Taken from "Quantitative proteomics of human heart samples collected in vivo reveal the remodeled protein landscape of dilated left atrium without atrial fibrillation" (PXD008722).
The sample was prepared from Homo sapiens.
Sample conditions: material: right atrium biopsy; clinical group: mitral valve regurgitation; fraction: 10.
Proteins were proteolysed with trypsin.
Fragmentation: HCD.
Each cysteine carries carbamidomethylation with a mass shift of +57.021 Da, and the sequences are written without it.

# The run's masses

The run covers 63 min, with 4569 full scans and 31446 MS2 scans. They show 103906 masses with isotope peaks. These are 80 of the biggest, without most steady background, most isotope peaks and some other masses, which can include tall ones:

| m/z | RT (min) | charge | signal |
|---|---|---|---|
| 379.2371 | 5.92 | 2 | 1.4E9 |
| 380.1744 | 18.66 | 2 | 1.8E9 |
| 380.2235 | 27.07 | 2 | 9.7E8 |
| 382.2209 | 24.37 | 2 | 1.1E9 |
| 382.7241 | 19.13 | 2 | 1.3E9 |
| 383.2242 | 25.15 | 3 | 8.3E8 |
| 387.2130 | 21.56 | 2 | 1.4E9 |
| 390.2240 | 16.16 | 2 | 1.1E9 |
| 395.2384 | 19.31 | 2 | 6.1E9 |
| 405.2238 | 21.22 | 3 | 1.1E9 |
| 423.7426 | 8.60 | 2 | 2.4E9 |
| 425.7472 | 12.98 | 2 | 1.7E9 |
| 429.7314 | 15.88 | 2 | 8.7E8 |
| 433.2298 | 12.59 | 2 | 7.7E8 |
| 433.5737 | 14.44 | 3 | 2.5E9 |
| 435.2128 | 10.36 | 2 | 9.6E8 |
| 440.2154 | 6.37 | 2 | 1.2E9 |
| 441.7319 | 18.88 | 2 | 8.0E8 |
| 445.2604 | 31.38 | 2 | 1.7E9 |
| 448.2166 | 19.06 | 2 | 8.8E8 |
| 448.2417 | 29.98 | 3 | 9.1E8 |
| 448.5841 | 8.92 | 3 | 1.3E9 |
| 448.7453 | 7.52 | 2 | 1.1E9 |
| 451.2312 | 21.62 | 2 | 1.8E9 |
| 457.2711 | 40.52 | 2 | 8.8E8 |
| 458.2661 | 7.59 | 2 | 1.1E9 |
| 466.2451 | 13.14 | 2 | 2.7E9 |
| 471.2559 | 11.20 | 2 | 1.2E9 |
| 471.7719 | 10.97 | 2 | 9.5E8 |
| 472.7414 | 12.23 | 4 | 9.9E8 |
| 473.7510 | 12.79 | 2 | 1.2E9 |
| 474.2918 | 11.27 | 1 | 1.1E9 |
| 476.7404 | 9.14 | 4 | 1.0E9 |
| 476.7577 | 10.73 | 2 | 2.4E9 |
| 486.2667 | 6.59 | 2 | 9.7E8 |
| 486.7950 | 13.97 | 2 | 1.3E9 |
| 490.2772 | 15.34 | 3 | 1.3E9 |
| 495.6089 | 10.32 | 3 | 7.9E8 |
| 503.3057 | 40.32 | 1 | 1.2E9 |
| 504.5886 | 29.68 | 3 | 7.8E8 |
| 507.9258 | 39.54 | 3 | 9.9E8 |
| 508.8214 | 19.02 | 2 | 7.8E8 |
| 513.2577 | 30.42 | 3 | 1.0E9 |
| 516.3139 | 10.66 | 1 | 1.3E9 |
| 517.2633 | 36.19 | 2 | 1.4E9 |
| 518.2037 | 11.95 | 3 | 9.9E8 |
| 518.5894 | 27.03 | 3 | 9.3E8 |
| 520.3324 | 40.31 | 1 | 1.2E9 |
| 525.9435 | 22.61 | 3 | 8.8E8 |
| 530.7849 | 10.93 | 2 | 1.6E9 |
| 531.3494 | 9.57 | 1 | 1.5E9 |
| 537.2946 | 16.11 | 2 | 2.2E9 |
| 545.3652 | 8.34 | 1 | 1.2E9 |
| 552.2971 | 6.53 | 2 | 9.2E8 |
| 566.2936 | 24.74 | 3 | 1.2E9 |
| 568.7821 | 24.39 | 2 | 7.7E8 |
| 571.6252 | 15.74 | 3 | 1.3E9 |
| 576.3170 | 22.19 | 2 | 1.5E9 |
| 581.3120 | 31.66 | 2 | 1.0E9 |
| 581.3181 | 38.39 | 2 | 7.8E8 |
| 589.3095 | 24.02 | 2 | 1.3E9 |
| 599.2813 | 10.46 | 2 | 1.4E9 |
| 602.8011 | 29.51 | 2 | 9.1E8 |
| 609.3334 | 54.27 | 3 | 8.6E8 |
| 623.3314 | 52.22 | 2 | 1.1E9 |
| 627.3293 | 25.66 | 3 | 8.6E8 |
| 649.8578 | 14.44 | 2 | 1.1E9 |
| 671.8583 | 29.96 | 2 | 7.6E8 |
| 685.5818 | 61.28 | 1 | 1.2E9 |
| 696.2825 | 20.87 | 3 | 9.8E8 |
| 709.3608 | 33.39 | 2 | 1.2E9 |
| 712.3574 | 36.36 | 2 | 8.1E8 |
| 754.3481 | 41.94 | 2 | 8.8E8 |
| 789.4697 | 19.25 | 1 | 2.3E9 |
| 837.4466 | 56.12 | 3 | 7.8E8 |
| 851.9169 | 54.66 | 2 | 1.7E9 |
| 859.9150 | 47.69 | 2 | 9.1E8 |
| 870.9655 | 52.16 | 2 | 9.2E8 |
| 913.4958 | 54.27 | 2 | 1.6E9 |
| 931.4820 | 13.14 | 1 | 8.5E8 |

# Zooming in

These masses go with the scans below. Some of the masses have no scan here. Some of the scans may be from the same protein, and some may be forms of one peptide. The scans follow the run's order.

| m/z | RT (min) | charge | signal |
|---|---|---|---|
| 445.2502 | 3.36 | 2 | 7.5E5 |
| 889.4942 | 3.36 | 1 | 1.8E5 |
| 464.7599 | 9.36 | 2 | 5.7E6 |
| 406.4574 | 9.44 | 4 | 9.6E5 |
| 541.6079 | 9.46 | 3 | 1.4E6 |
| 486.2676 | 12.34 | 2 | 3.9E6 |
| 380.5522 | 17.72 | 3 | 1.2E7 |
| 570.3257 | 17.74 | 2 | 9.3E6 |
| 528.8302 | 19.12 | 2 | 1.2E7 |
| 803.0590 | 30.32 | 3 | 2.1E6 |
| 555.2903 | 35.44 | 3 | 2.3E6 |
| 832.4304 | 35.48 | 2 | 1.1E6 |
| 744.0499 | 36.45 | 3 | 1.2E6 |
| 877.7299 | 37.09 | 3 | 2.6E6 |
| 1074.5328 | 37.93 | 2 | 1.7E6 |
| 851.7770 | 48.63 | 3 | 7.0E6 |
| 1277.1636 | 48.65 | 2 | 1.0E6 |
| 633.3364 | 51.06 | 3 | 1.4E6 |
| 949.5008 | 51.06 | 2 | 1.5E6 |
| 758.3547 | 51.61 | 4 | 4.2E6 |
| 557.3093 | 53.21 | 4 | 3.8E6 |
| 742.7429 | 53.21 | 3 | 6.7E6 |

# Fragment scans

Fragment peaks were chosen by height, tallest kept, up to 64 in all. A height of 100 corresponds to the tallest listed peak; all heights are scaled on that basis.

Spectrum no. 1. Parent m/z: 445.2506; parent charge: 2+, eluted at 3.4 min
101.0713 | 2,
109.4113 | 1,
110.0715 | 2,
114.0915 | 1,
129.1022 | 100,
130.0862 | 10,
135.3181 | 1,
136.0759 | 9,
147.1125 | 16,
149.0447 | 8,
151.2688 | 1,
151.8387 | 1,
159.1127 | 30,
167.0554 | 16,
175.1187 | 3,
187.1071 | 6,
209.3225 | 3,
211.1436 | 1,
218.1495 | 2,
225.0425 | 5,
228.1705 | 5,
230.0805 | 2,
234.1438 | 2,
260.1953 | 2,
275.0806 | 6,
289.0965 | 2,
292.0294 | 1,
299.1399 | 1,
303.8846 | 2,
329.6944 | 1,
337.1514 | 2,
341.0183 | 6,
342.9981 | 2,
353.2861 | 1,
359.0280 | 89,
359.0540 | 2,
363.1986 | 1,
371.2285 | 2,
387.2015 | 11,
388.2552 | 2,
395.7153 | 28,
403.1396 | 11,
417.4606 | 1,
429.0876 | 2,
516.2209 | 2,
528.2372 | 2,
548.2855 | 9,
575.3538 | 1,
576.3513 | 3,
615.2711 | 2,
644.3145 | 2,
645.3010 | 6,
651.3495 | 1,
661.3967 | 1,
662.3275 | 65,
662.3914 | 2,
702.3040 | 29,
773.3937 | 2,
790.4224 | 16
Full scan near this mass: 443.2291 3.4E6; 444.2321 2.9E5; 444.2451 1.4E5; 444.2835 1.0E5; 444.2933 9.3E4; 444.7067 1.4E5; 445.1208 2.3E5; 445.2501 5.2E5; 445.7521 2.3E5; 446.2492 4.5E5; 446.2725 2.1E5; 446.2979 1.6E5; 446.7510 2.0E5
Best candidate: VKNCQLK [almost certain, 99%]
From: Titin (TTN, Q8WZ42)
Peak labels:
y1-H2O: 129.1022
y5: 662.3275
y6²⁺: 395.7153
y6: 790.4224
y1: 147.1125
NCQ internal: 403.1396
y6-NH3²⁺: 387.2015
y1-NH3: 130.0862
y4: 548.2855
y5-NH3: 645.3010
b2: 228.1705
y3: 388.2552
NCQL internal: 516.2209
y6-NH3: 773.3937
y2: 260.1953
y3-NH3: 371.2285
Q immonium: 101.0713
b2-NH3: 211.1436

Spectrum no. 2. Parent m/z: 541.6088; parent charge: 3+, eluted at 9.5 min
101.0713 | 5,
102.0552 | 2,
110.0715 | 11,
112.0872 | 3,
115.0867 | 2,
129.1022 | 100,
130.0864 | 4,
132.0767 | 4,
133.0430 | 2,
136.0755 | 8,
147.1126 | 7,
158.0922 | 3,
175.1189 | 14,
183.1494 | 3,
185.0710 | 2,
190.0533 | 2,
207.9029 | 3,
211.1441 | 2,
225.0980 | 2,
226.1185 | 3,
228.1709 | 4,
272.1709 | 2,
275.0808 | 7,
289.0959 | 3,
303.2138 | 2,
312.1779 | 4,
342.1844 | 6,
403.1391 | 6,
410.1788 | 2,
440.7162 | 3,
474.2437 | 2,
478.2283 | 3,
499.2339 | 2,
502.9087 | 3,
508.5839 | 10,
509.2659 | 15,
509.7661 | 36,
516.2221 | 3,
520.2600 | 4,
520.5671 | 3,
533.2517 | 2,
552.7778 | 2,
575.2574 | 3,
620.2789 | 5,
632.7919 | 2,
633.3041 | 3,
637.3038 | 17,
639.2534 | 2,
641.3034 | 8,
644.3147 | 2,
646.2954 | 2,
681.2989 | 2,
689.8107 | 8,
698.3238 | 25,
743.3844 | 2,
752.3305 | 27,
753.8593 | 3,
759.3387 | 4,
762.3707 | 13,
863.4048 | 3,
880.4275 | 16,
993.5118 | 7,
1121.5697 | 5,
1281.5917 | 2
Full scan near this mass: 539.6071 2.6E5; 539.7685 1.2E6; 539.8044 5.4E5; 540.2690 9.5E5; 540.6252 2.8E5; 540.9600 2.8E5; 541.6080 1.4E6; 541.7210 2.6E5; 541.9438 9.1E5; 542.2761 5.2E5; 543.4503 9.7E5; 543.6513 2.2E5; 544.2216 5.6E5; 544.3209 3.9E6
Relative to scan 1, the neutral mass is about 733.32 Da heavier. Shared peaks include scan 1's b2. Shifted by that mass, divided by the ion's charge: scan 1's y1 to 880.4275 (y7 here), y2 to 993.5118 (y8 here), y3 to 1121.5697 (y9 here), y4 to 1281.5917 (y10 here), y6²⁺ to 762.3707 (y12²⁺ here).
Best candidate: VKNCQLKDQGNYR [almost certain, 99%]
From: Titin (TTN, Q8WZ42)
Peak labels:
y6: 752.3305
y11²⁺: 698.3238
y5: 637.3038
y7: 880.4275
y1: 175.1189
y12²⁺: 762.3707
y12³⁺: 508.5839
y10²⁺: 641.3034
Y immonium: 136.0755
y11-NH3²⁺: 689.8107
y8: 993.5118
NCQ internal: 403.1391
y5-NH3: 620.2789
y9: 1121.5697
Q immonium: 101.0713
b2: 228.1709
y12-NH3²⁺: 753.8593
R-NH3 immonium: 112.0872
NCQL internal: 516.2221
y7-NH3: 863.4048
y1-NH3: 158.0922
y7²⁺: 440.7162
b2-NH3: 211.1441
y9-NH3²⁺: 552.7778
b6: 743.3844
y10-NH3²⁺: 632.7919
C(cam) immonium: 133.0430
y10: 1281.5917

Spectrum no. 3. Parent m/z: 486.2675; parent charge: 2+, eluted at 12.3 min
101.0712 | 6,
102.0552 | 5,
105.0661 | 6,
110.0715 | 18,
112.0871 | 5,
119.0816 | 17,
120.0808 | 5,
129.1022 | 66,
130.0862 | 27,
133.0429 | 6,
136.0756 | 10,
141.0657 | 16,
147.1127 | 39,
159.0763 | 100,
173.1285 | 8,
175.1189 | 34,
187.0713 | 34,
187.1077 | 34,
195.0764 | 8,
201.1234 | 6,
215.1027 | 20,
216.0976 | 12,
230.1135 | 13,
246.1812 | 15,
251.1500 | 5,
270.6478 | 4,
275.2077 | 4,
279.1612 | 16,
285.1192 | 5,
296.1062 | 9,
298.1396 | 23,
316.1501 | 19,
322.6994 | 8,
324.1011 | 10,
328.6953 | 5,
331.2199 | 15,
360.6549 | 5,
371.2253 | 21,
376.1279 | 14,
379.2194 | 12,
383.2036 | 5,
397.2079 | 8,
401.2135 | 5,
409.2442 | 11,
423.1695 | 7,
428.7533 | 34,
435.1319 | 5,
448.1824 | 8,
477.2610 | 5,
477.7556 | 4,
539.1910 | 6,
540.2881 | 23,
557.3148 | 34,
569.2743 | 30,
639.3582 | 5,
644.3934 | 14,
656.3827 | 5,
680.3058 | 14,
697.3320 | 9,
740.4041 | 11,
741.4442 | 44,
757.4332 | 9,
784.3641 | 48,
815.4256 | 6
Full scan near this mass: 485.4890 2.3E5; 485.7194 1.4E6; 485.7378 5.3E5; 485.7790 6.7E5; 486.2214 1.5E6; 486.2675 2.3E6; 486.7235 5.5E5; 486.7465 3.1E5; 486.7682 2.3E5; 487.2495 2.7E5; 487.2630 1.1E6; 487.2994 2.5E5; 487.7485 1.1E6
Best candidate: DVTVPERR [almost certain, 99%]
From: Titin (TTN, Q8WZ42)
Peak labels:
y7²⁺: 428.7533
a2: 187.1077
y4: 557.3148
y1: 175.1189
y4-NH3: 540.2881
b3-H2O: 298.1396
b2: 215.1027
b3: 316.1501
y4²⁺: 279.1612
y2: 331.2199
y6²⁺: 379.2194
y6-NH3: 740.4041
y6: 757.4332
b4-H2O: 397.2079
R-NH3 immonium: 112.0871
PER internal: 383.2036
y5²⁺: 328.6953
E immonium: 102.0552
y5-NH3: 639.3582
precursor-H2O²⁺: 477.2610
y5: 656.3827
precursor-NH3²⁺: 477.7556
y4-NH3²⁺: 270.6478
Probable second peptide in the scan: DASQCYVK, charge 2, m/z 485.72; its peaks: y1 147.1127, b2 187.0713, y2 246.1812, y3 409.2442, y4 569.2743, y5 697.3320, y6 784.3641

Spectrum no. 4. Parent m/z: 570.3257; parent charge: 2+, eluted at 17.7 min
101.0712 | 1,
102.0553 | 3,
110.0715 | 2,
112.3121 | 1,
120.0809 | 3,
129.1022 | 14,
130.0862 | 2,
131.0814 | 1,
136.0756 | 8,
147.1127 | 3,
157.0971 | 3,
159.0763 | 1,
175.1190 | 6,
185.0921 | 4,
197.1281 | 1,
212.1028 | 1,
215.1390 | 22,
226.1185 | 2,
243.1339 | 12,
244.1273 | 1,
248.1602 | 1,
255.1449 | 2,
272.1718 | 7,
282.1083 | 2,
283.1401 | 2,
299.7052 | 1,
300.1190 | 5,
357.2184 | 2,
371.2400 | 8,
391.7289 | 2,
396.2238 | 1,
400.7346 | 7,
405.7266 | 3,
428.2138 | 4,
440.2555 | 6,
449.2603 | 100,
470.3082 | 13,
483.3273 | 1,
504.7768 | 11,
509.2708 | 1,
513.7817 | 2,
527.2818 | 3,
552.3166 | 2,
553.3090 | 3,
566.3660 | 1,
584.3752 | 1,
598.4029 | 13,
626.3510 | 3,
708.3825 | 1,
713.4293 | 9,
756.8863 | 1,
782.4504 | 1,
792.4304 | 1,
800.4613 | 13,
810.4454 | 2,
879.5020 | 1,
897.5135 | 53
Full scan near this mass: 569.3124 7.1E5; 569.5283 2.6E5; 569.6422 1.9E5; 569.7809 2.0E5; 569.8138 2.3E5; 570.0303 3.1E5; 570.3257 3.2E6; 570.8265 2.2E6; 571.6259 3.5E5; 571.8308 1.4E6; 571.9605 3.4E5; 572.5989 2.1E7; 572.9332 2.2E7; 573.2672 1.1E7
Best candidate: LEPSDKVVPR [almost certain, 99%]
From: Titin (TTN, Q8WZ42)
Peak labels:
y8²⁺: 449.2603
y8: 897.5135
a2: 215.1390
y7: 800.4613
y5: 598.4029
y4: 470.3082
b2: 243.1339
y9-H2O²⁺: 504.7768
y6: 713.4293
y3: 371.2400
y7²⁺: 400.7346
y2: 272.1718
y8-H2O²⁺: 440.2555
y1: 175.1190
PSD internal: 300.1190
PSDK internal: 428.2138
PS internal: 185.0921
PSDKVV internal: 626.3510
E immonium: 102.0553
PSDKV internal: 527.2818
PS-CO internal: 157.0971
y6²⁺: 357.2184
y7-H2O²⁺: 391.7289
y9²⁺: 513.7817
y2-NH3: 255.1449
PSD-H2O internal: 282.1083
y7-H2O: 782.4504
VP internal: 197.1281
y5²⁺: 299.7052
y8-H2O: 879.5020
DK internal: 244.1273

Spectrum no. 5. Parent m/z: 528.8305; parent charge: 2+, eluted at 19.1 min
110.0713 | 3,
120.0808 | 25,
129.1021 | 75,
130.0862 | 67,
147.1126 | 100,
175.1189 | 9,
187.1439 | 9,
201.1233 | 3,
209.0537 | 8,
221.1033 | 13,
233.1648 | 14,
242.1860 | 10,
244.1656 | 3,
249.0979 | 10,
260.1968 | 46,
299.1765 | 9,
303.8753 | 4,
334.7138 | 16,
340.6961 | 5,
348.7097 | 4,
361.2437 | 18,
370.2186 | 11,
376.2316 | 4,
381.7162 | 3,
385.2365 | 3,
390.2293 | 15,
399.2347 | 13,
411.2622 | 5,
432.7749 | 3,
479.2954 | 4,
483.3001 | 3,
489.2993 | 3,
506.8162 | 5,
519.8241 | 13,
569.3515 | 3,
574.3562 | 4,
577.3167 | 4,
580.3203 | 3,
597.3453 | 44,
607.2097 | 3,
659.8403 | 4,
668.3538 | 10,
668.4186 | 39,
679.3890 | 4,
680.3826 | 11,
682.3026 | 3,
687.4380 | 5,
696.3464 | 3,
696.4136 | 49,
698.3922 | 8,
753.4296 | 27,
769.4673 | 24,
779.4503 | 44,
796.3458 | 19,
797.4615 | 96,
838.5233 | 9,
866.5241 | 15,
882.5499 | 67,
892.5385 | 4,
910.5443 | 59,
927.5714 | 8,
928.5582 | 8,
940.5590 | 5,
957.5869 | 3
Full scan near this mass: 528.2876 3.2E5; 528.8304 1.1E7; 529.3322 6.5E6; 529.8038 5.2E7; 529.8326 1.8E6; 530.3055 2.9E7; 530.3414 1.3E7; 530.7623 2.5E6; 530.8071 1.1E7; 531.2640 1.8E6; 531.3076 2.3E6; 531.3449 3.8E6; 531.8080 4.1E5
Best candidate: VNRLNVTLK [almost certain, 99%]
From: Titin (TTN, Q8WZ42)
Peak labels:
y1: 147.1126
b7: 797.4615
y1-H2O: 129.1021
y1-NH3: 130.0862
a8: 882.5499
b8: 910.5443
b6: 696.4136
y2: 260.1968
b5: 597.3453
b7-H2O: 779.4503
a6: 668.4186
a7: 769.4673
y3: 361.2437
b7-H2O²⁺: 390.2293
precursor-H2O²⁺: 519.8241
b7²⁺: 399.2347
b3: 370.2186
y2-H2O: 242.1860
b5²⁺: 299.1765
y6: 687.4380
y8-NH3: 940.5590
b6²⁺: 348.7097
y8²⁺: 479.2954
b6-NH3: 679.3890
b8-H2O: 892.5385
y5: 574.3562
y8: 957.5869
b5-NH3: 580.3203
a5: 569.3515
VT internal: 201.1233
b4: 483.3001

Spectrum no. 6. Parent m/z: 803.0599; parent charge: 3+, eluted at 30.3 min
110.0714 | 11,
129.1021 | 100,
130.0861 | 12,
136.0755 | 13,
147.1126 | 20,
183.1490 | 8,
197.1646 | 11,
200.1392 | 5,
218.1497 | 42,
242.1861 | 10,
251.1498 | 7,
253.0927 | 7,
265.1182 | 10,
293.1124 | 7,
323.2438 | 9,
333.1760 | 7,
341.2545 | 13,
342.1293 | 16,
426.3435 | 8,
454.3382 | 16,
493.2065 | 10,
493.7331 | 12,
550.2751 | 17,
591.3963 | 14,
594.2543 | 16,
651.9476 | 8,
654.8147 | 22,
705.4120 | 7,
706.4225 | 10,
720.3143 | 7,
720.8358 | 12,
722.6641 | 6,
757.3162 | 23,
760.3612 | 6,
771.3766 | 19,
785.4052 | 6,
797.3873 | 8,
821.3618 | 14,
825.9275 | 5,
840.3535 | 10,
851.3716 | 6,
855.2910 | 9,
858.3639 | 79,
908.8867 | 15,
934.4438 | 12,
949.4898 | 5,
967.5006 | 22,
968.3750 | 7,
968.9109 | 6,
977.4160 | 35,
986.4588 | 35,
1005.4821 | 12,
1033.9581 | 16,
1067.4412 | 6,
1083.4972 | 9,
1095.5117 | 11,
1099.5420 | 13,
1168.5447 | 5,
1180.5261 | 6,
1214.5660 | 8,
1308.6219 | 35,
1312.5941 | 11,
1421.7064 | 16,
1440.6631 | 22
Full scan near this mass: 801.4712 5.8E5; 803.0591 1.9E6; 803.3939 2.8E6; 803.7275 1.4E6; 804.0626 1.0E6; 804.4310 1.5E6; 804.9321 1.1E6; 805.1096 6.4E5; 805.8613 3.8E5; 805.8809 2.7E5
Best candidate: KLVIHDCTPEDIKTYTCDAK [almost certain, 99%]
From: Titin (TTN, Q8WZ42)
Peak labels:
y1-H2O: 129.1021
y7: 858.3639
y2: 218.1497
y8: 986.4588
b11: 1308.6219
y16²⁺: 977.4160
y6: 757.3162
b8: 967.5006
y12: 1440.6631
b11²⁺: 654.8147
y1: 147.1126
y9²⁺: 550.2751
y5: 594.2543
PED internal: 342.1293
y17²⁺: 1033.9581
b12: 1421.7064
b4: 454.3382
y15²⁺: 908.8867
b5: 591.3963
b3: 341.2545
y9: 1099.5420
Y immonium: 136.0755
y12²⁺: 720.8358
y1-NH3: 130.0861
y8²⁺: 493.7331
H immonium: 110.0714
b18²⁺: 1095.5117
y4: 493.2065
b6: 706.4225
b2: 242.1861
TY internal: 265.1182
y7-H2O: 840.3535
b3-H2O: 323.2438
y18²⁺: 1083.4972
y10: 1214.5660
a4: 426.3435
precursor-NH3³⁺: 797.3873
IH internal: 251.1498
HD internal: 253.0927
y3: 333.1760
y16-NH3²⁺: 968.9109
y19³⁺: 760.3612
y14²⁺: 851.3716
y18³⁺: 722.6641
b14²⁺: 825.9275
y2-H2O: 200.1392
b8-H2O: 949.4898

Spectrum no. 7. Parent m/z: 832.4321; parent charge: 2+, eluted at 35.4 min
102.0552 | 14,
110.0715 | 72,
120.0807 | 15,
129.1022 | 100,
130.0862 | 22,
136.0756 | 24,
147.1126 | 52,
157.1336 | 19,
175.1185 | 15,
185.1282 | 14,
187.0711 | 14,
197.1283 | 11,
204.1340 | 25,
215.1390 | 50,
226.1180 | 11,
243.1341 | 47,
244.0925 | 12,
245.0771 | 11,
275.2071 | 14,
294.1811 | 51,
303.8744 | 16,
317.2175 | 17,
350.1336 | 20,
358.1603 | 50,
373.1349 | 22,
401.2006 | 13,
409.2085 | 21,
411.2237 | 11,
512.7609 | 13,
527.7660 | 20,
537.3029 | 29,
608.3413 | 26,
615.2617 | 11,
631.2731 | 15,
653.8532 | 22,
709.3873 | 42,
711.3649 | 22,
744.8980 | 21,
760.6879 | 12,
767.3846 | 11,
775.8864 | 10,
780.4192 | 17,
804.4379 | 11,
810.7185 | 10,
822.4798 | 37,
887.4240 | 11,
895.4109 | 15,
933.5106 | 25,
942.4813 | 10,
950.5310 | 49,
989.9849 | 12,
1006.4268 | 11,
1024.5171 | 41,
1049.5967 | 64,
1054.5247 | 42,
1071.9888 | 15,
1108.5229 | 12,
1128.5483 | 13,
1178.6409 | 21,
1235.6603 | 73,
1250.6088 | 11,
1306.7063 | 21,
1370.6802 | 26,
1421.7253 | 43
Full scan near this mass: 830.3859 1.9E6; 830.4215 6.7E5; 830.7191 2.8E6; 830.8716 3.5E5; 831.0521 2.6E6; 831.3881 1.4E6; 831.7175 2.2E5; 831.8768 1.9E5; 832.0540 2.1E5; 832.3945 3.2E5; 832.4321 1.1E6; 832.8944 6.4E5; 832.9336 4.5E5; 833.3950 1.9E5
Best candidate: LEDAGEVQLTAKDFK [almost certain, 99%]
From: Titin (TTN, Q8WZ42)
Peak labels:
y1-H2O: 129.1022
y11: 1235.6603
y9: 1049.5967
y1: 147.1126
y2: 294.1811
b3: 358.1603
a2: 215.1390
y8: 950.5310
b2: 243.1341
y13: 1421.7253
y6: 709.3873
y4: 537.3029
b13: 1370.6802
y5: 608.3413
y8-NH3: 933.5106
EDAG internal: 373.1349
y13²⁺: 711.3649
y12²⁺: 653.8532
y1-NH3: 130.0862
y10: 1178.6409
y3: 409.2085
y12: 1306.7063
F immonium: 120.0807
E immonium: 102.0552
DA internal: 187.0711
DAG internal: 244.0925
b6: 615.2617
ED internal: 245.0771
y14²⁺: 775.8864

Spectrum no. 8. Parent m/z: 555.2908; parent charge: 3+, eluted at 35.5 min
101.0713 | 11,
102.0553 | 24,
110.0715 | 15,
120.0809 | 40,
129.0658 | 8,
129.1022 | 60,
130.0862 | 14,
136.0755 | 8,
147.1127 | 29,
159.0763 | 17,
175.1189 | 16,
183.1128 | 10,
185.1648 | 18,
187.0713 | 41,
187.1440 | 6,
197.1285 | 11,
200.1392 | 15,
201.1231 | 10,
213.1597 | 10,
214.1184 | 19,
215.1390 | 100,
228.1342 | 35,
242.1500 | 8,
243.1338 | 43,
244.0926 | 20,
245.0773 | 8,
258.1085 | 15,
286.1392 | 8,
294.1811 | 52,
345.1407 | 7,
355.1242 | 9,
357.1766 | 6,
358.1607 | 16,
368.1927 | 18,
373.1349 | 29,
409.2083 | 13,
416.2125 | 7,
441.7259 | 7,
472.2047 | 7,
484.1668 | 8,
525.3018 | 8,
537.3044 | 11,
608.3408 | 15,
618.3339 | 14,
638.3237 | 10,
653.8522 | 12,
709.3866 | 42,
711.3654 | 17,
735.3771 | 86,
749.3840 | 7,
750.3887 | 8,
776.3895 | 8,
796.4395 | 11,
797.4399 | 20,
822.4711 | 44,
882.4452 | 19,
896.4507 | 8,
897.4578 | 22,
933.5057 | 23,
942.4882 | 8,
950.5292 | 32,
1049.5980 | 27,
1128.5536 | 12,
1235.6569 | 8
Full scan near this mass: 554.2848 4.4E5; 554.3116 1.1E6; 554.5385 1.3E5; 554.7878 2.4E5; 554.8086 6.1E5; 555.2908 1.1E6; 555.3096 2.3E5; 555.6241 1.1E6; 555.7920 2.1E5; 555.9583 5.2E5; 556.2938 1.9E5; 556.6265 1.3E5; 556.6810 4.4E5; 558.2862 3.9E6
Same neutral mass as scan 7, at another charge and at about the same time. Shared peaks include that scan's y4, y5, y6, y8, y9, y11, y12²⁺ and y13²⁺.
Best candidate: LEDAGEVQLTAKDFK [almost certain, 99%]
From: Titin (TTN, Q8WZ42)
Peak labels:
a2: 215.1390
y1-H2O: 129.1022
y2: 294.1811
y7: 822.4711
b2: 243.1338
y6: 709.3866
DA internal: 187.0713
F immonium: 120.0809
VQ internal: 228.1342
y8: 950.5292
y1: 147.1127
EDAG internal: 373.1349
y9: 1049.5980
E immonium: 102.0553
y8-NH3: 933.5057
DAG internal: 244.0926
y13²⁺: 711.3654
DA-CO internal: 159.0763
b3: 358.1607
AK internal: 200.1392
y5: 608.3408
AGE internal: 258.1085
y1-NH3: 130.0862
y11²⁺: 618.3339
y3: 409.2083
y12²⁺: 653.8522
Q immonium: 101.0713
y4: 537.3044
GEV internal: 286.1392
y9²⁺: 525.3018
ED internal: 245.0773
AG internal: 129.0658
QL internal: 242.1500
y11: 1235.6569
TAKD internal: 416.2125
EVQ internal: 357.1766

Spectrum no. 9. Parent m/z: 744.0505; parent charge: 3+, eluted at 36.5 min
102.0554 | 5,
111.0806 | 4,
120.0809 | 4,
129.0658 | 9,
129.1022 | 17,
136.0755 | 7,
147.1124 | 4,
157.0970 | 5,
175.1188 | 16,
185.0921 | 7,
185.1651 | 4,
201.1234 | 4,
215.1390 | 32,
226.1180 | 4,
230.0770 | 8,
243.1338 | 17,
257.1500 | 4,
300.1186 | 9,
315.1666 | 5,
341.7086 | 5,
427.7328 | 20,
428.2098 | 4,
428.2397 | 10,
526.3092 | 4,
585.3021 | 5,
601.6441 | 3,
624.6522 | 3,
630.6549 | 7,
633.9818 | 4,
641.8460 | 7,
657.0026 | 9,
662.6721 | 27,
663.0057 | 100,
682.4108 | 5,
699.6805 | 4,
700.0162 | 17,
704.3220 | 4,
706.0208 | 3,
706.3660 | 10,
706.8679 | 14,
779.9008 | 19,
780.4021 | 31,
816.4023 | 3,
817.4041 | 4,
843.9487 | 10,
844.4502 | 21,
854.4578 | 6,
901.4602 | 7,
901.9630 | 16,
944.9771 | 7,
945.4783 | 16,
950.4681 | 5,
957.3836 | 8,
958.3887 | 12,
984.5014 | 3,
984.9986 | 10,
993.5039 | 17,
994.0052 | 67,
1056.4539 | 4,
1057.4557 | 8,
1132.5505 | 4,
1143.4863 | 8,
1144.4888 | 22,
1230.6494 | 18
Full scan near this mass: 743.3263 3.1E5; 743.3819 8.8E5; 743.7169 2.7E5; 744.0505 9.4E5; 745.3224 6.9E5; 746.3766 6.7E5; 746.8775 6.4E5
Best candidate: LEPSDKFEISIDGDRHTLR as its M+2 isotope [almost certain, 99%]
From: Titin (TTN, Q8WZ42)
Peak labels:
y17³⁺ 13C: 663.0057
y17²⁺ 13C: 994.0052
a2: 215.1390
y13²⁺ 13C: 780.4021
y17³⁺: 662.6721
y14²⁺ 13C: 844.4502
y7²⁺: 427.7328
y13²⁺: 779.9008
y17²⁺: 993.5039
b2: 243.1338
y16²⁺ 13C: 945.4783
y1: 175.1188
y15²⁺ 13C: 901.9630
y12²⁺ 13C: 706.8679
y17-NH3²⁺: 984.9986
y14²⁺: 843.9487
y12²⁺: 706.3660
PSD internal: 300.1186
y15²⁺: 901.4602
y16²⁺: 944.9771
y11²⁺: 641.8460
y7: 854.4578
y10²⁺: 585.3021
E immonium: 102.0554
y5²⁺: 341.7086
y5: 682.4108
b7: 817.4041
F immonium: 120.0809
y4: 526.3092
PSDKFE internal: 704.3220
y17-H2O²⁺: 984.5014

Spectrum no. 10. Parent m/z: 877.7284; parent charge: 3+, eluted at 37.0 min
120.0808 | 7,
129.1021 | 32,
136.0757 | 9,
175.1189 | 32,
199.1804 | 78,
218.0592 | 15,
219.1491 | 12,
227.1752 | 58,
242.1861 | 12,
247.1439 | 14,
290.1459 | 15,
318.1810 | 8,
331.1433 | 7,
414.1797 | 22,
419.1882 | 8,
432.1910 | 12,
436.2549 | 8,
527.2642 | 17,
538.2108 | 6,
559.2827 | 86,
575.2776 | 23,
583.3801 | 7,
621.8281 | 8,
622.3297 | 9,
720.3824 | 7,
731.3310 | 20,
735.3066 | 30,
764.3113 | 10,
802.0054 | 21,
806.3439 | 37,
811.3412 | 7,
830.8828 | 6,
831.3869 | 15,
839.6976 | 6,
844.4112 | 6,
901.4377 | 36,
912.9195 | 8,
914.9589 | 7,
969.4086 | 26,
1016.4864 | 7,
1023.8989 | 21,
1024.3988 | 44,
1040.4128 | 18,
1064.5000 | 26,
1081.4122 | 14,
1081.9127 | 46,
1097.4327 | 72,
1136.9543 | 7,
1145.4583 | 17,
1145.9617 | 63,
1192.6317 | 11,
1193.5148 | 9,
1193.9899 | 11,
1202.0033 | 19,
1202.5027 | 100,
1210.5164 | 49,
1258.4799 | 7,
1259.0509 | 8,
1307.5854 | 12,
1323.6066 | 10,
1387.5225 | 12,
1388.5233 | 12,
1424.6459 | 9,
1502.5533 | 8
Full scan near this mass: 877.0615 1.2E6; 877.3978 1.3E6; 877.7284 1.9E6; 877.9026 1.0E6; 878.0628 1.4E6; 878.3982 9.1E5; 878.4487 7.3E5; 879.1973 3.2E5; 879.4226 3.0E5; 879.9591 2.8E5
Best candidate: LIIKDCRLDDECEYACGVEDR as its M+2 isotope [almost certain, 99%]
From: Titin (TTN, Q8WZ42)
Peak labels:
y19²⁺ 13C: 1202.5027
a2: 199.1804
y18²⁺ 13C: 1145.9617
b2: 227.1752
y17²⁺ 13C: 1081.9127
y16²⁺ 13C: 1024.3988
y7: 806.3439
y1: 175.1189
y6: 735.3066
y8: 969.4086
y5: 575.2776
y16²⁺: 1023.8989
y19²⁺: 1202.0033
y18²⁺: 1145.4583
b13²⁺ 13C: 831.3869
y2: 290.1459
y17²⁺: 1081.4122
y11 13C: 1388.5233
y11: 1387.5225
b10²⁺ 13C: 622.3297
Y immonium: 136.0757
y3: 419.1882
b10²⁺: 621.8281
y12: 1502.5533
y10: 1258.4799
y18-NH3²⁺: 1136.9543
b5: 583.3801
b13²⁺: 830.8828

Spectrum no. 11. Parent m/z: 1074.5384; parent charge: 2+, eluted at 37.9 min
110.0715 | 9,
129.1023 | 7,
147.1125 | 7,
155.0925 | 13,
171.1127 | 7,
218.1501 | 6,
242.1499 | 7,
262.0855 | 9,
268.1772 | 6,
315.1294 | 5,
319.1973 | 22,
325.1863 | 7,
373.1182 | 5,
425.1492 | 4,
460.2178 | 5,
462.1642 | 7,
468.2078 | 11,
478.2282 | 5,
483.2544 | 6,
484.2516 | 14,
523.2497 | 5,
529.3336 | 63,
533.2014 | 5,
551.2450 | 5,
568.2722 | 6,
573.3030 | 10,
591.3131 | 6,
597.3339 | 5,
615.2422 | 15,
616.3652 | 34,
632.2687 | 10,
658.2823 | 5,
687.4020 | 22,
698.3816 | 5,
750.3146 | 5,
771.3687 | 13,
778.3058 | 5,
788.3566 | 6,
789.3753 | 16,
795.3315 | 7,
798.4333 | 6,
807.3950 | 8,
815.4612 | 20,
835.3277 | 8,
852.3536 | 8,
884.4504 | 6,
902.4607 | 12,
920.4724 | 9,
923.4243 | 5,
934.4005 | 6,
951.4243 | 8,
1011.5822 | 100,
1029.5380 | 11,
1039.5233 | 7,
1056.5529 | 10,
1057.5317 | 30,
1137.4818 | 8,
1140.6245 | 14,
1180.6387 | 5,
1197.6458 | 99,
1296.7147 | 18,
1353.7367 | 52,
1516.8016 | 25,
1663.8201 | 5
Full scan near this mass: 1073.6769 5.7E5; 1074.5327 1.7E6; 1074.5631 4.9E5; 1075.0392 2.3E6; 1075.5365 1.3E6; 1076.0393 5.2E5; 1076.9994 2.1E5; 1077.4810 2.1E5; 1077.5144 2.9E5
Best candidate: VAAENM(+15.99)YGVGEPVQASPITAK [almost certain, 99%]
From: Titin (TTN, Q8WZ42)
Peak labels:
y10: 1011.5822
y12: 1197.6458
y5: 529.3336
y14: 1353.7367
y6: 616.3652
y15: 1516.8016
y7: 687.4020
y3: 319.1973
y8: 815.4612
y13: 1296.7147
b6-NH3: 615.2422
y11: 1140.6245
b5-NH3: 468.2078
b6: 632.2687
NM(+15.99) internal: 262.0855
b8-NH3: 835.3277
b8: 852.3536
b9: 951.4243
b11: 1137.4818
AENM(+15.99) internal: 462.1642
b2: 171.1127
y1: 147.1125
y1-H2O: 129.1023
b3: 242.1499
PVQ internal: 325.1863
b7: 795.3315
y2: 218.1501
y8-NH3: 798.4333
b9-NH3: 934.4005
b6-CH4SO: 568.2722
b8-CH4SO: 788.3566
PVQAS internal: 483.2544
a9: 923.4243
b7-NH3: 778.3058
AEN internal: 315.1294
y16: 1663.8201
NM(+15.99)Y internal: 425.1492

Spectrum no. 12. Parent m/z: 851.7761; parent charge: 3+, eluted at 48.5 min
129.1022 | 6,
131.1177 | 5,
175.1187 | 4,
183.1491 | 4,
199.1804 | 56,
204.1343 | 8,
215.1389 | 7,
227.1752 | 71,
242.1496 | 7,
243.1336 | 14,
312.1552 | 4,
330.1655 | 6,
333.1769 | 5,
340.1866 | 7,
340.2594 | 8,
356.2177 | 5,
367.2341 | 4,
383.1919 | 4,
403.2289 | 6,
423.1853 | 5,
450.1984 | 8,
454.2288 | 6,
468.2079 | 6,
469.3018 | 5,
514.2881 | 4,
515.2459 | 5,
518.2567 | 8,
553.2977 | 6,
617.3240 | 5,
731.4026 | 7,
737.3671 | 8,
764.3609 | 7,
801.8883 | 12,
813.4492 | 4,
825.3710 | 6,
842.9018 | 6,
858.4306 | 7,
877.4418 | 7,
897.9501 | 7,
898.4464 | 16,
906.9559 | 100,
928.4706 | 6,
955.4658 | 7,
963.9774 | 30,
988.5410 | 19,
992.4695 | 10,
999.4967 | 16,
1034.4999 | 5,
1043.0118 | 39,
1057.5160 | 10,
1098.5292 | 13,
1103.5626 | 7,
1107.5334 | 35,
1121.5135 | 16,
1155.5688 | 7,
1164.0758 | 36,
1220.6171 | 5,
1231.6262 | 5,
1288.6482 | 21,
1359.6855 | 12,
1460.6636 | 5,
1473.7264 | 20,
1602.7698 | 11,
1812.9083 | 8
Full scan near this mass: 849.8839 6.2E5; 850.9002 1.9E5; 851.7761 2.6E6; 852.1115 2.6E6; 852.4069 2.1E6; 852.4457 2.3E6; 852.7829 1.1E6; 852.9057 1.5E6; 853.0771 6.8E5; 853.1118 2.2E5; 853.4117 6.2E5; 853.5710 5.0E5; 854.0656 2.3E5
Best candidate: ILIESANPLENAGQDSAVRIEEGK [almost certain, 99%]
From: Titin (TTN, Q8WZ42)
Peak labels:
y17²⁺: 906.9559
b2: 227.1752
a2: 199.1804
y20²⁺: 1043.0118
y22²⁺: 1164.0758
y21²⁺: 1107.5334
y18²⁺: 963.9774
y12: 1288.6482
y14: 1473.7264
y9: 988.5410
y17-NH3²⁺: 898.4464
y19²⁺: 999.4967
IE internal: 243.1336
y21-H2O²⁺: 1098.5292
y13: 1359.6855
y15²⁺: 801.8883
y15: 1602.7698
y17: 1812.9083
y14²⁺: 737.3671
b3: 340.2594
y2: 204.1343
y16²⁺: 858.4306
IE-CO internal: 215.1389
y10: 1103.5626
y17-H2O²⁺: 897.9501
y18-NH3²⁺: 955.4658
y22-NH3²⁺: 1155.5688
y6: 731.4026
PLE internal: 340.1866
NPLE internal: 454.2288
y1-H2O: 129.1022
IES internal: 330.1655
y23²⁺: 1220.6171
y11: 1231.6262
LIE internal: 356.2177
b4: 469.3018
y3: 333.1769
y20-NH3²⁺: 1034.4999
y7-NH3: 813.4492
IES-H2O internal: 312.1552

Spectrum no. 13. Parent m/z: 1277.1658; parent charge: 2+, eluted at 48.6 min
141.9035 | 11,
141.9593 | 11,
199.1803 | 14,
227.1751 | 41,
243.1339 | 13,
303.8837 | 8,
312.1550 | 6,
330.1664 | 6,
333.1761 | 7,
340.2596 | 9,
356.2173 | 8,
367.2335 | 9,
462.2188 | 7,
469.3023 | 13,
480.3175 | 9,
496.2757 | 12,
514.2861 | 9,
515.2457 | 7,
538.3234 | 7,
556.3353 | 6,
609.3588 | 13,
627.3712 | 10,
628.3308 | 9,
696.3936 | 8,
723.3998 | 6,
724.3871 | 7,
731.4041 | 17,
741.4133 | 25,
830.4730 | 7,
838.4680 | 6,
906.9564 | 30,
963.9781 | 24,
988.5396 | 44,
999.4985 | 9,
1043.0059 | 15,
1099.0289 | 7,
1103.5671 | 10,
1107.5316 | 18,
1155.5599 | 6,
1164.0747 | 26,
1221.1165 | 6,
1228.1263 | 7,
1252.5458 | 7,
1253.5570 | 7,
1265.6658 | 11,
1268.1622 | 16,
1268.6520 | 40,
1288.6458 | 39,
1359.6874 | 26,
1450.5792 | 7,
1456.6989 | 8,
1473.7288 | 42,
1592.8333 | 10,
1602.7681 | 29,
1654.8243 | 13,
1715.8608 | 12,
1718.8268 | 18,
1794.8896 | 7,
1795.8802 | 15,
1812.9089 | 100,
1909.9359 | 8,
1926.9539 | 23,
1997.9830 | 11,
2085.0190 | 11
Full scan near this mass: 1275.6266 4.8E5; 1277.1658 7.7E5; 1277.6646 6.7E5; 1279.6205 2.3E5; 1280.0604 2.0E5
Same neutral mass as scan 12, in a different charge state and at about the same time. The peaks in common include scan 12's y15, y17, y17²⁺, y18²⁺, y19²⁺, y20²⁺, y21²⁺ and y22²⁺.
Best candidate: ILIESANPLENAGQDSAVRIEEGK [almost certain, 99%]
From: Titin (TTN, Q8WZ42)
Peak labels:
y17: 1812.9089
y9: 988.5396
y14: 1473.7288
b2: 227.1751
precursor-NH3²⁺: 1268.6520
y12: 1288.6458
y17²⁺: 906.9564
y15: 1602.7681
y22²⁺: 1164.0747
y13: 1359.6874
b7: 741.4133
y18²⁺: 963.9781
y18: 1926.9539
y21²⁺: 1107.5316
y6: 731.4041
precursor-H2O²⁺: 1268.1622
y20²⁺: 1043.0059
y17-NH3: 1795.8802
a2: 199.1803
IE internal: 243.1339
b6-H2O: 609.3588
b4: 469.3023
y16: 1715.8608
y19: 1997.9830
y20: 2085.0190
b12: 1265.6658
b6: 627.3712
y10: 1103.5671
b3: 340.2596
y19²⁺: 999.4985
LIE internal: 356.2173
y14-NH3: 1456.6989
y18-NH3: 1909.9359
y4: 462.2188
y7: 830.4730
b7-NH3: 724.3871
y17-H2O: 1794.8896
y21-NH3²⁺: 1099.0289
y3: 333.1761
b5-H2O: 538.3234
y22-NH3²⁺: 1155.5599
IES-H2O internal: 312.1550
IES internal: 330.1664
b5: 556.3353
b8: 838.4680
b7-H2O: 723.3998

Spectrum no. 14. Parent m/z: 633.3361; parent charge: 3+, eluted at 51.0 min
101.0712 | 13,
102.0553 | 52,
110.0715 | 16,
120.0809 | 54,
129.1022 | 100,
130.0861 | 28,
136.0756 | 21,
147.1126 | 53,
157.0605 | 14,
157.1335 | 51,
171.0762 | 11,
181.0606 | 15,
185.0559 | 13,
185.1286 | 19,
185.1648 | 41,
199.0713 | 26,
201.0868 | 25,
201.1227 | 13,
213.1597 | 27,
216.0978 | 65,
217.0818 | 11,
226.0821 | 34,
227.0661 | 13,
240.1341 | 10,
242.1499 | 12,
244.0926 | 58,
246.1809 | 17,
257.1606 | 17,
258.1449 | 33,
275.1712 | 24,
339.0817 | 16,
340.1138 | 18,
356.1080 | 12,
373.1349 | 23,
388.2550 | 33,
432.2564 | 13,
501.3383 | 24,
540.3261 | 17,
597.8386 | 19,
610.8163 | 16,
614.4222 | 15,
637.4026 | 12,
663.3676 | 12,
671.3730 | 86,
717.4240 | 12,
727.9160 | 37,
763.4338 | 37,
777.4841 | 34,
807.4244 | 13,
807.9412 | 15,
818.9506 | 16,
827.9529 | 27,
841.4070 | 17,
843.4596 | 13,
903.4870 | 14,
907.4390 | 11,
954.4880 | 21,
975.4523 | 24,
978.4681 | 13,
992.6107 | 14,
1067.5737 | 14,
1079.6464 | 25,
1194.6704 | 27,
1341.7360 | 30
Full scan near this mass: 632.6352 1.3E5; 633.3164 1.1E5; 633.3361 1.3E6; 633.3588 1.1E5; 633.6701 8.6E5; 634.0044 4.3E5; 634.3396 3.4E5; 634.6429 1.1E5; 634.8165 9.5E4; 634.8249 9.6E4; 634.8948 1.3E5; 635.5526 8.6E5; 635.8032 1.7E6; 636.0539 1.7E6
Best candidate: NEEAIFDSSKYIILQK [almost certain, 99%]
From: Titin (TTN, Q8WZ42)
Peak labels:
y1-H2O: 129.1022
y11²⁺: 671.3730
a2: 216.0978
b2: 244.0926
F immonium: 120.0809
y1: 147.1126
E immonium: 102.0553
AI-CO internal: 157.1335
y13²⁺: 763.4338
y12²⁺: 727.9160
y6: 777.4841
b2-H2O: 226.0821
y2-NH3: 258.1449
y3: 388.2550
y11: 1341.7360
y1-NH3: 130.0861
y14²⁺: 827.9529
y10: 1194.6704
EA internal: 201.0868
y9: 1079.6464
y4: 501.3383
y2: 275.1712
b3: 373.1349
Y immonium: 136.0756
y10²⁺: 597.8386
AI internal: 185.1286
y9²⁺: 540.3261
y2-H2O: 257.1606
y14-H2O²⁺: 818.9506
y5: 614.4222
y8: 992.6107
b2-NH3: 227.0661
Q immonium: 101.0712
b3-NH3: 356.1080
LQ internal: 242.1499

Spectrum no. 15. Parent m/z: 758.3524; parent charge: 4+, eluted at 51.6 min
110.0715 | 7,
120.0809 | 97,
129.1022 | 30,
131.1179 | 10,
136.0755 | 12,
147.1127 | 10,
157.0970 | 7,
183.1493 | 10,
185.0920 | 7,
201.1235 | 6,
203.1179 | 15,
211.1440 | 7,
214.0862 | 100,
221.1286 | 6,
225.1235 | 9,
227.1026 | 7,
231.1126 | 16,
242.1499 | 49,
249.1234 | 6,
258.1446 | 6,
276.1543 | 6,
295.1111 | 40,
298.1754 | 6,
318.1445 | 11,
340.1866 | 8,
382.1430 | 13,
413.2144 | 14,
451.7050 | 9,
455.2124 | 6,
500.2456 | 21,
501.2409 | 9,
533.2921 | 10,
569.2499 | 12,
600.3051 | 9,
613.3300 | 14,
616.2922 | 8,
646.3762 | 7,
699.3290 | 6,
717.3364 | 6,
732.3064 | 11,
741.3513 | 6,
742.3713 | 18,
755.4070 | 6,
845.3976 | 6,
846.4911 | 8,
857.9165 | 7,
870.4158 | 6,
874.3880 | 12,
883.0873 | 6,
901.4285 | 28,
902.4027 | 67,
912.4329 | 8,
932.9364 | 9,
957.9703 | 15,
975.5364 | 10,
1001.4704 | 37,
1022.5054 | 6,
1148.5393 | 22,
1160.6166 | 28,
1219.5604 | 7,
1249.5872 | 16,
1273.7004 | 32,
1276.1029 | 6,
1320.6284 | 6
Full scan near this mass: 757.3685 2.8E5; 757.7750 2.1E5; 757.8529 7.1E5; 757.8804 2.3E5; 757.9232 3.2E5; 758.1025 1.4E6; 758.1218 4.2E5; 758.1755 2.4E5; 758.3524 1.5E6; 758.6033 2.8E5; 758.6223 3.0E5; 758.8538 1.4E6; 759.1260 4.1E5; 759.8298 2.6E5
Best candidate: FM(+15.99)SPLEDQ(+0.98)TVKEGETATFVCELSHEK as its M+1 isotope [more likely than not, 65%]; FM(+15.99)SPLEDQTVKEGETATFVCELSHEK as its M+2 isotope [less likely, 25%]
The extra dalton could be deamidation or an isotope peak.
From: Titin (TTN, Q8WZ42)
Peak labels for the leading candidate:
F immonium: 120.0809
y7: 902.4027
b2: 295.1111
y8: 1001.4704
y1-H2O: 129.1022
y9: 1148.5393
y4: 500.2456
y6: 742.3713
y10: 1249.5872
b2-CH4SO: 231.1126
y5: 613.3300
y3: 413.2144
b3: 382.1430
b3-CH4SO: 318.1445
y1: 147.1127
PL-CO internal: 183.1493
y16²⁺: 932.9364
y7²⁺: 451.7050
y8²⁺: 501.2409
y24³⁺: 912.4329
y10-H2O²⁺: 616.2922
PLE internal: 340.1866
H immonium: 110.0715
SP internal: 185.0920
y21²⁺: 1219.5604
SP-CO internal: 157.0970
PL internal: 211.1440
TF-CO internal: 221.1286
PLED internal: 455.2124
y11: 1320.6284
TV internal: 201.1235
TF internal: 249.1234
y22²⁺: 1276.1029
y2: 276.1543
y2-H2O: 258.1446
SPL internal: 298.1754

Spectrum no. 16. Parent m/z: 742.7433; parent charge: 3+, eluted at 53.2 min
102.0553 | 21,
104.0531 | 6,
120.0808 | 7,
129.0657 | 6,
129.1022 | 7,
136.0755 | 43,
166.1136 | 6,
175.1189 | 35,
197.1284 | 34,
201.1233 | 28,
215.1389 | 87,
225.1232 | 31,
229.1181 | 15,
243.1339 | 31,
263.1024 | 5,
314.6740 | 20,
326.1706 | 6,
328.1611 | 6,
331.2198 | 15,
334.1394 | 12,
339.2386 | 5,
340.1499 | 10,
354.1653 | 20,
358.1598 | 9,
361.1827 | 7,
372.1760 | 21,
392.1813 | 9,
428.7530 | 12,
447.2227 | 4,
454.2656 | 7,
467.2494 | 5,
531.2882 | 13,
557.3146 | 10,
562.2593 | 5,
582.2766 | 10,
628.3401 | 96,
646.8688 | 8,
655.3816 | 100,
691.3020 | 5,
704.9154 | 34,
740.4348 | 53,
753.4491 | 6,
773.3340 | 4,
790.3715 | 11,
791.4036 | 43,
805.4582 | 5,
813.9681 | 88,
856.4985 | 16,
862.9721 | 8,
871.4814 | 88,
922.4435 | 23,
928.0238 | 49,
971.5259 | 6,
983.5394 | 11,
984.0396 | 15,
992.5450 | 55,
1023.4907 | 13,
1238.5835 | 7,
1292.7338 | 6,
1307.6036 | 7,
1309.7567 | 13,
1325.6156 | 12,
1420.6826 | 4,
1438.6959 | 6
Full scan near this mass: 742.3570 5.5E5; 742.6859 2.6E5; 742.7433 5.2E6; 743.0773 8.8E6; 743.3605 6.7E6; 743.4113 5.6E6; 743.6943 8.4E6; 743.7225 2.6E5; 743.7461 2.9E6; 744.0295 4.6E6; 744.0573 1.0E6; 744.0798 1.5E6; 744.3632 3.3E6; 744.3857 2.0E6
Compared with scan 3, this peptide measures about 1254.69 Da heavier. Recurring here: scan 3's y1, y2, y4 and y7²⁺.
Best candidate: EIELDFAVPLKDVTVPERR [almost certain, 99%]
From: Titin (TTN, Q8WZ42)
Peak labels:
y11²⁺: 655.3816
y15²⁺: 871.4814
y14²⁺: 813.9681
a2: 215.1389
y17²⁺: 992.5450
y13²⁺: 740.4348
y16²⁺: 928.0238
y1: 175.1189
VP internal: 197.1284
y12²⁺: 704.9154
b2-H2O: 225.1232
b2: 243.1339
VT internal: 201.1233
b3: 372.1760
a1: 102.0553
b3-H2O: 354.1653
y7: 856.4985
y17-NH3²⁺: 984.0396
y2: 331.2198
y11: 1309.7567
y7²⁺: 428.7530
DFA internal: 334.1394
y17-H2O²⁺: 983.5394
y4: 557.3146
b5-H2O: 582.2766
ELD-H2O internal: 340.1499
ELD internal: 358.1598
y11-NH3²⁺: 646.8688
y15-NH3²⁺: 862.9721
PLKD internal: 454.2656
F immonium: 120.0808
VPE internal: 326.1706
y2²⁺: 166.1136
y11-NH3: 1292.7338
y8: 971.5259
b4-H2O: 467.2494
DF internal: 263.1024
PLK internal: 339.2386
y14-NH3²⁺: 805.4582
LDFA internal: 447.2227
Probable second peptide in the scan: DLYANNVLSGGTTMYPGIADR, charge 3, m/z 743.36; its peaks: b2 229.1181, y3 361.1827, b3 392.1813, y5 531.2882, y6 628.3401, b6 691.3020, b7 790.3715, y7 791.4036, y8 922.4435, y9 1023.4907, y12 1238.5835, y13 1325.6156, y14 1438.6959

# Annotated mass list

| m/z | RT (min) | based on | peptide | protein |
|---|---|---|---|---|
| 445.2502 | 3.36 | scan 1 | VKNCQLK | TTN |
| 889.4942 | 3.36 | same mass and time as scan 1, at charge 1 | VKNCQLK | TTN |
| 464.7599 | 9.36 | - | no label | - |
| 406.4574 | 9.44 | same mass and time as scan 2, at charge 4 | VKNCQLKDQGNYR | TTN |
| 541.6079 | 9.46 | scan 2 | VKNCQLKDQGNYR | TTN |
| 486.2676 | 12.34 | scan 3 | DVTVPERR | TTN |
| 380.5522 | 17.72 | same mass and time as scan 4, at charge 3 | LEPSDKVVPR | TTN |
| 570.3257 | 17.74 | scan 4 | LEPSDKVVPR | TTN |
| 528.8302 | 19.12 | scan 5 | VNRLNVTLK | TTN |
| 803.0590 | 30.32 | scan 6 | KLVIHDCTPEDIKTYTCDAK | TTN |
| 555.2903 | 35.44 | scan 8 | LEDAGEVQLTAKDFK | TTN |
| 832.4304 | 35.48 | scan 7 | LEDAGEVQLTAKDFK | TTN |
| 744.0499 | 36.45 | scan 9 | LEPSDKFEISIDGDRHTLR as its M+2 isotope | TTN |
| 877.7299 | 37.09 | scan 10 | LIIKDCRLDDECEYACGVEDR as its M+2 isotope | TTN |
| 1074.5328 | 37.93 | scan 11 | VAAENM(+15.99)YGVGEPVQASPITAK | TTN |
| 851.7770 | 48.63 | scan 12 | ILIESANPLENAGQDSAVRIEEGK | TTN |
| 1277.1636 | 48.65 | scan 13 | ILIESANPLENAGQDSAVRIEEGK | TTN |
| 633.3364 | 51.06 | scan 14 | NEEAIFDSSKYIILQK | TTN |
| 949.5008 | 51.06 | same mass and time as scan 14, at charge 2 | NEEAIFDSSKYIILQK | TTN |
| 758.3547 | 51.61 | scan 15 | FM(+15.99)SPLEDQ(+0.98)TVKEGETATFVCELSHEK as its M+1 isotope (uncertain) | TTN |
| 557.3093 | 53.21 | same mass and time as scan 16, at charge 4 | EIELDFAVPLKDVTVPERR | TTN |
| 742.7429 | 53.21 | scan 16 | EIELDFAVPLKDVTVPERR | TTN |

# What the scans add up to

- Scans 1, 2, 3, 4, 5, 6, 7, 8, 9, 10, 11, 12, 13, 14, 15 and 16: 14 peptides of Titin (TTN, Q8WZ42). These scans cover residues 3986-4009, 9624-9655, 12410-12428, 12503-12528, 13162-13171, 13186-13200, 13267-13286, 13602-13617, 13684-13692, 13806-13826 and 14784-14804 of its 34350 residues.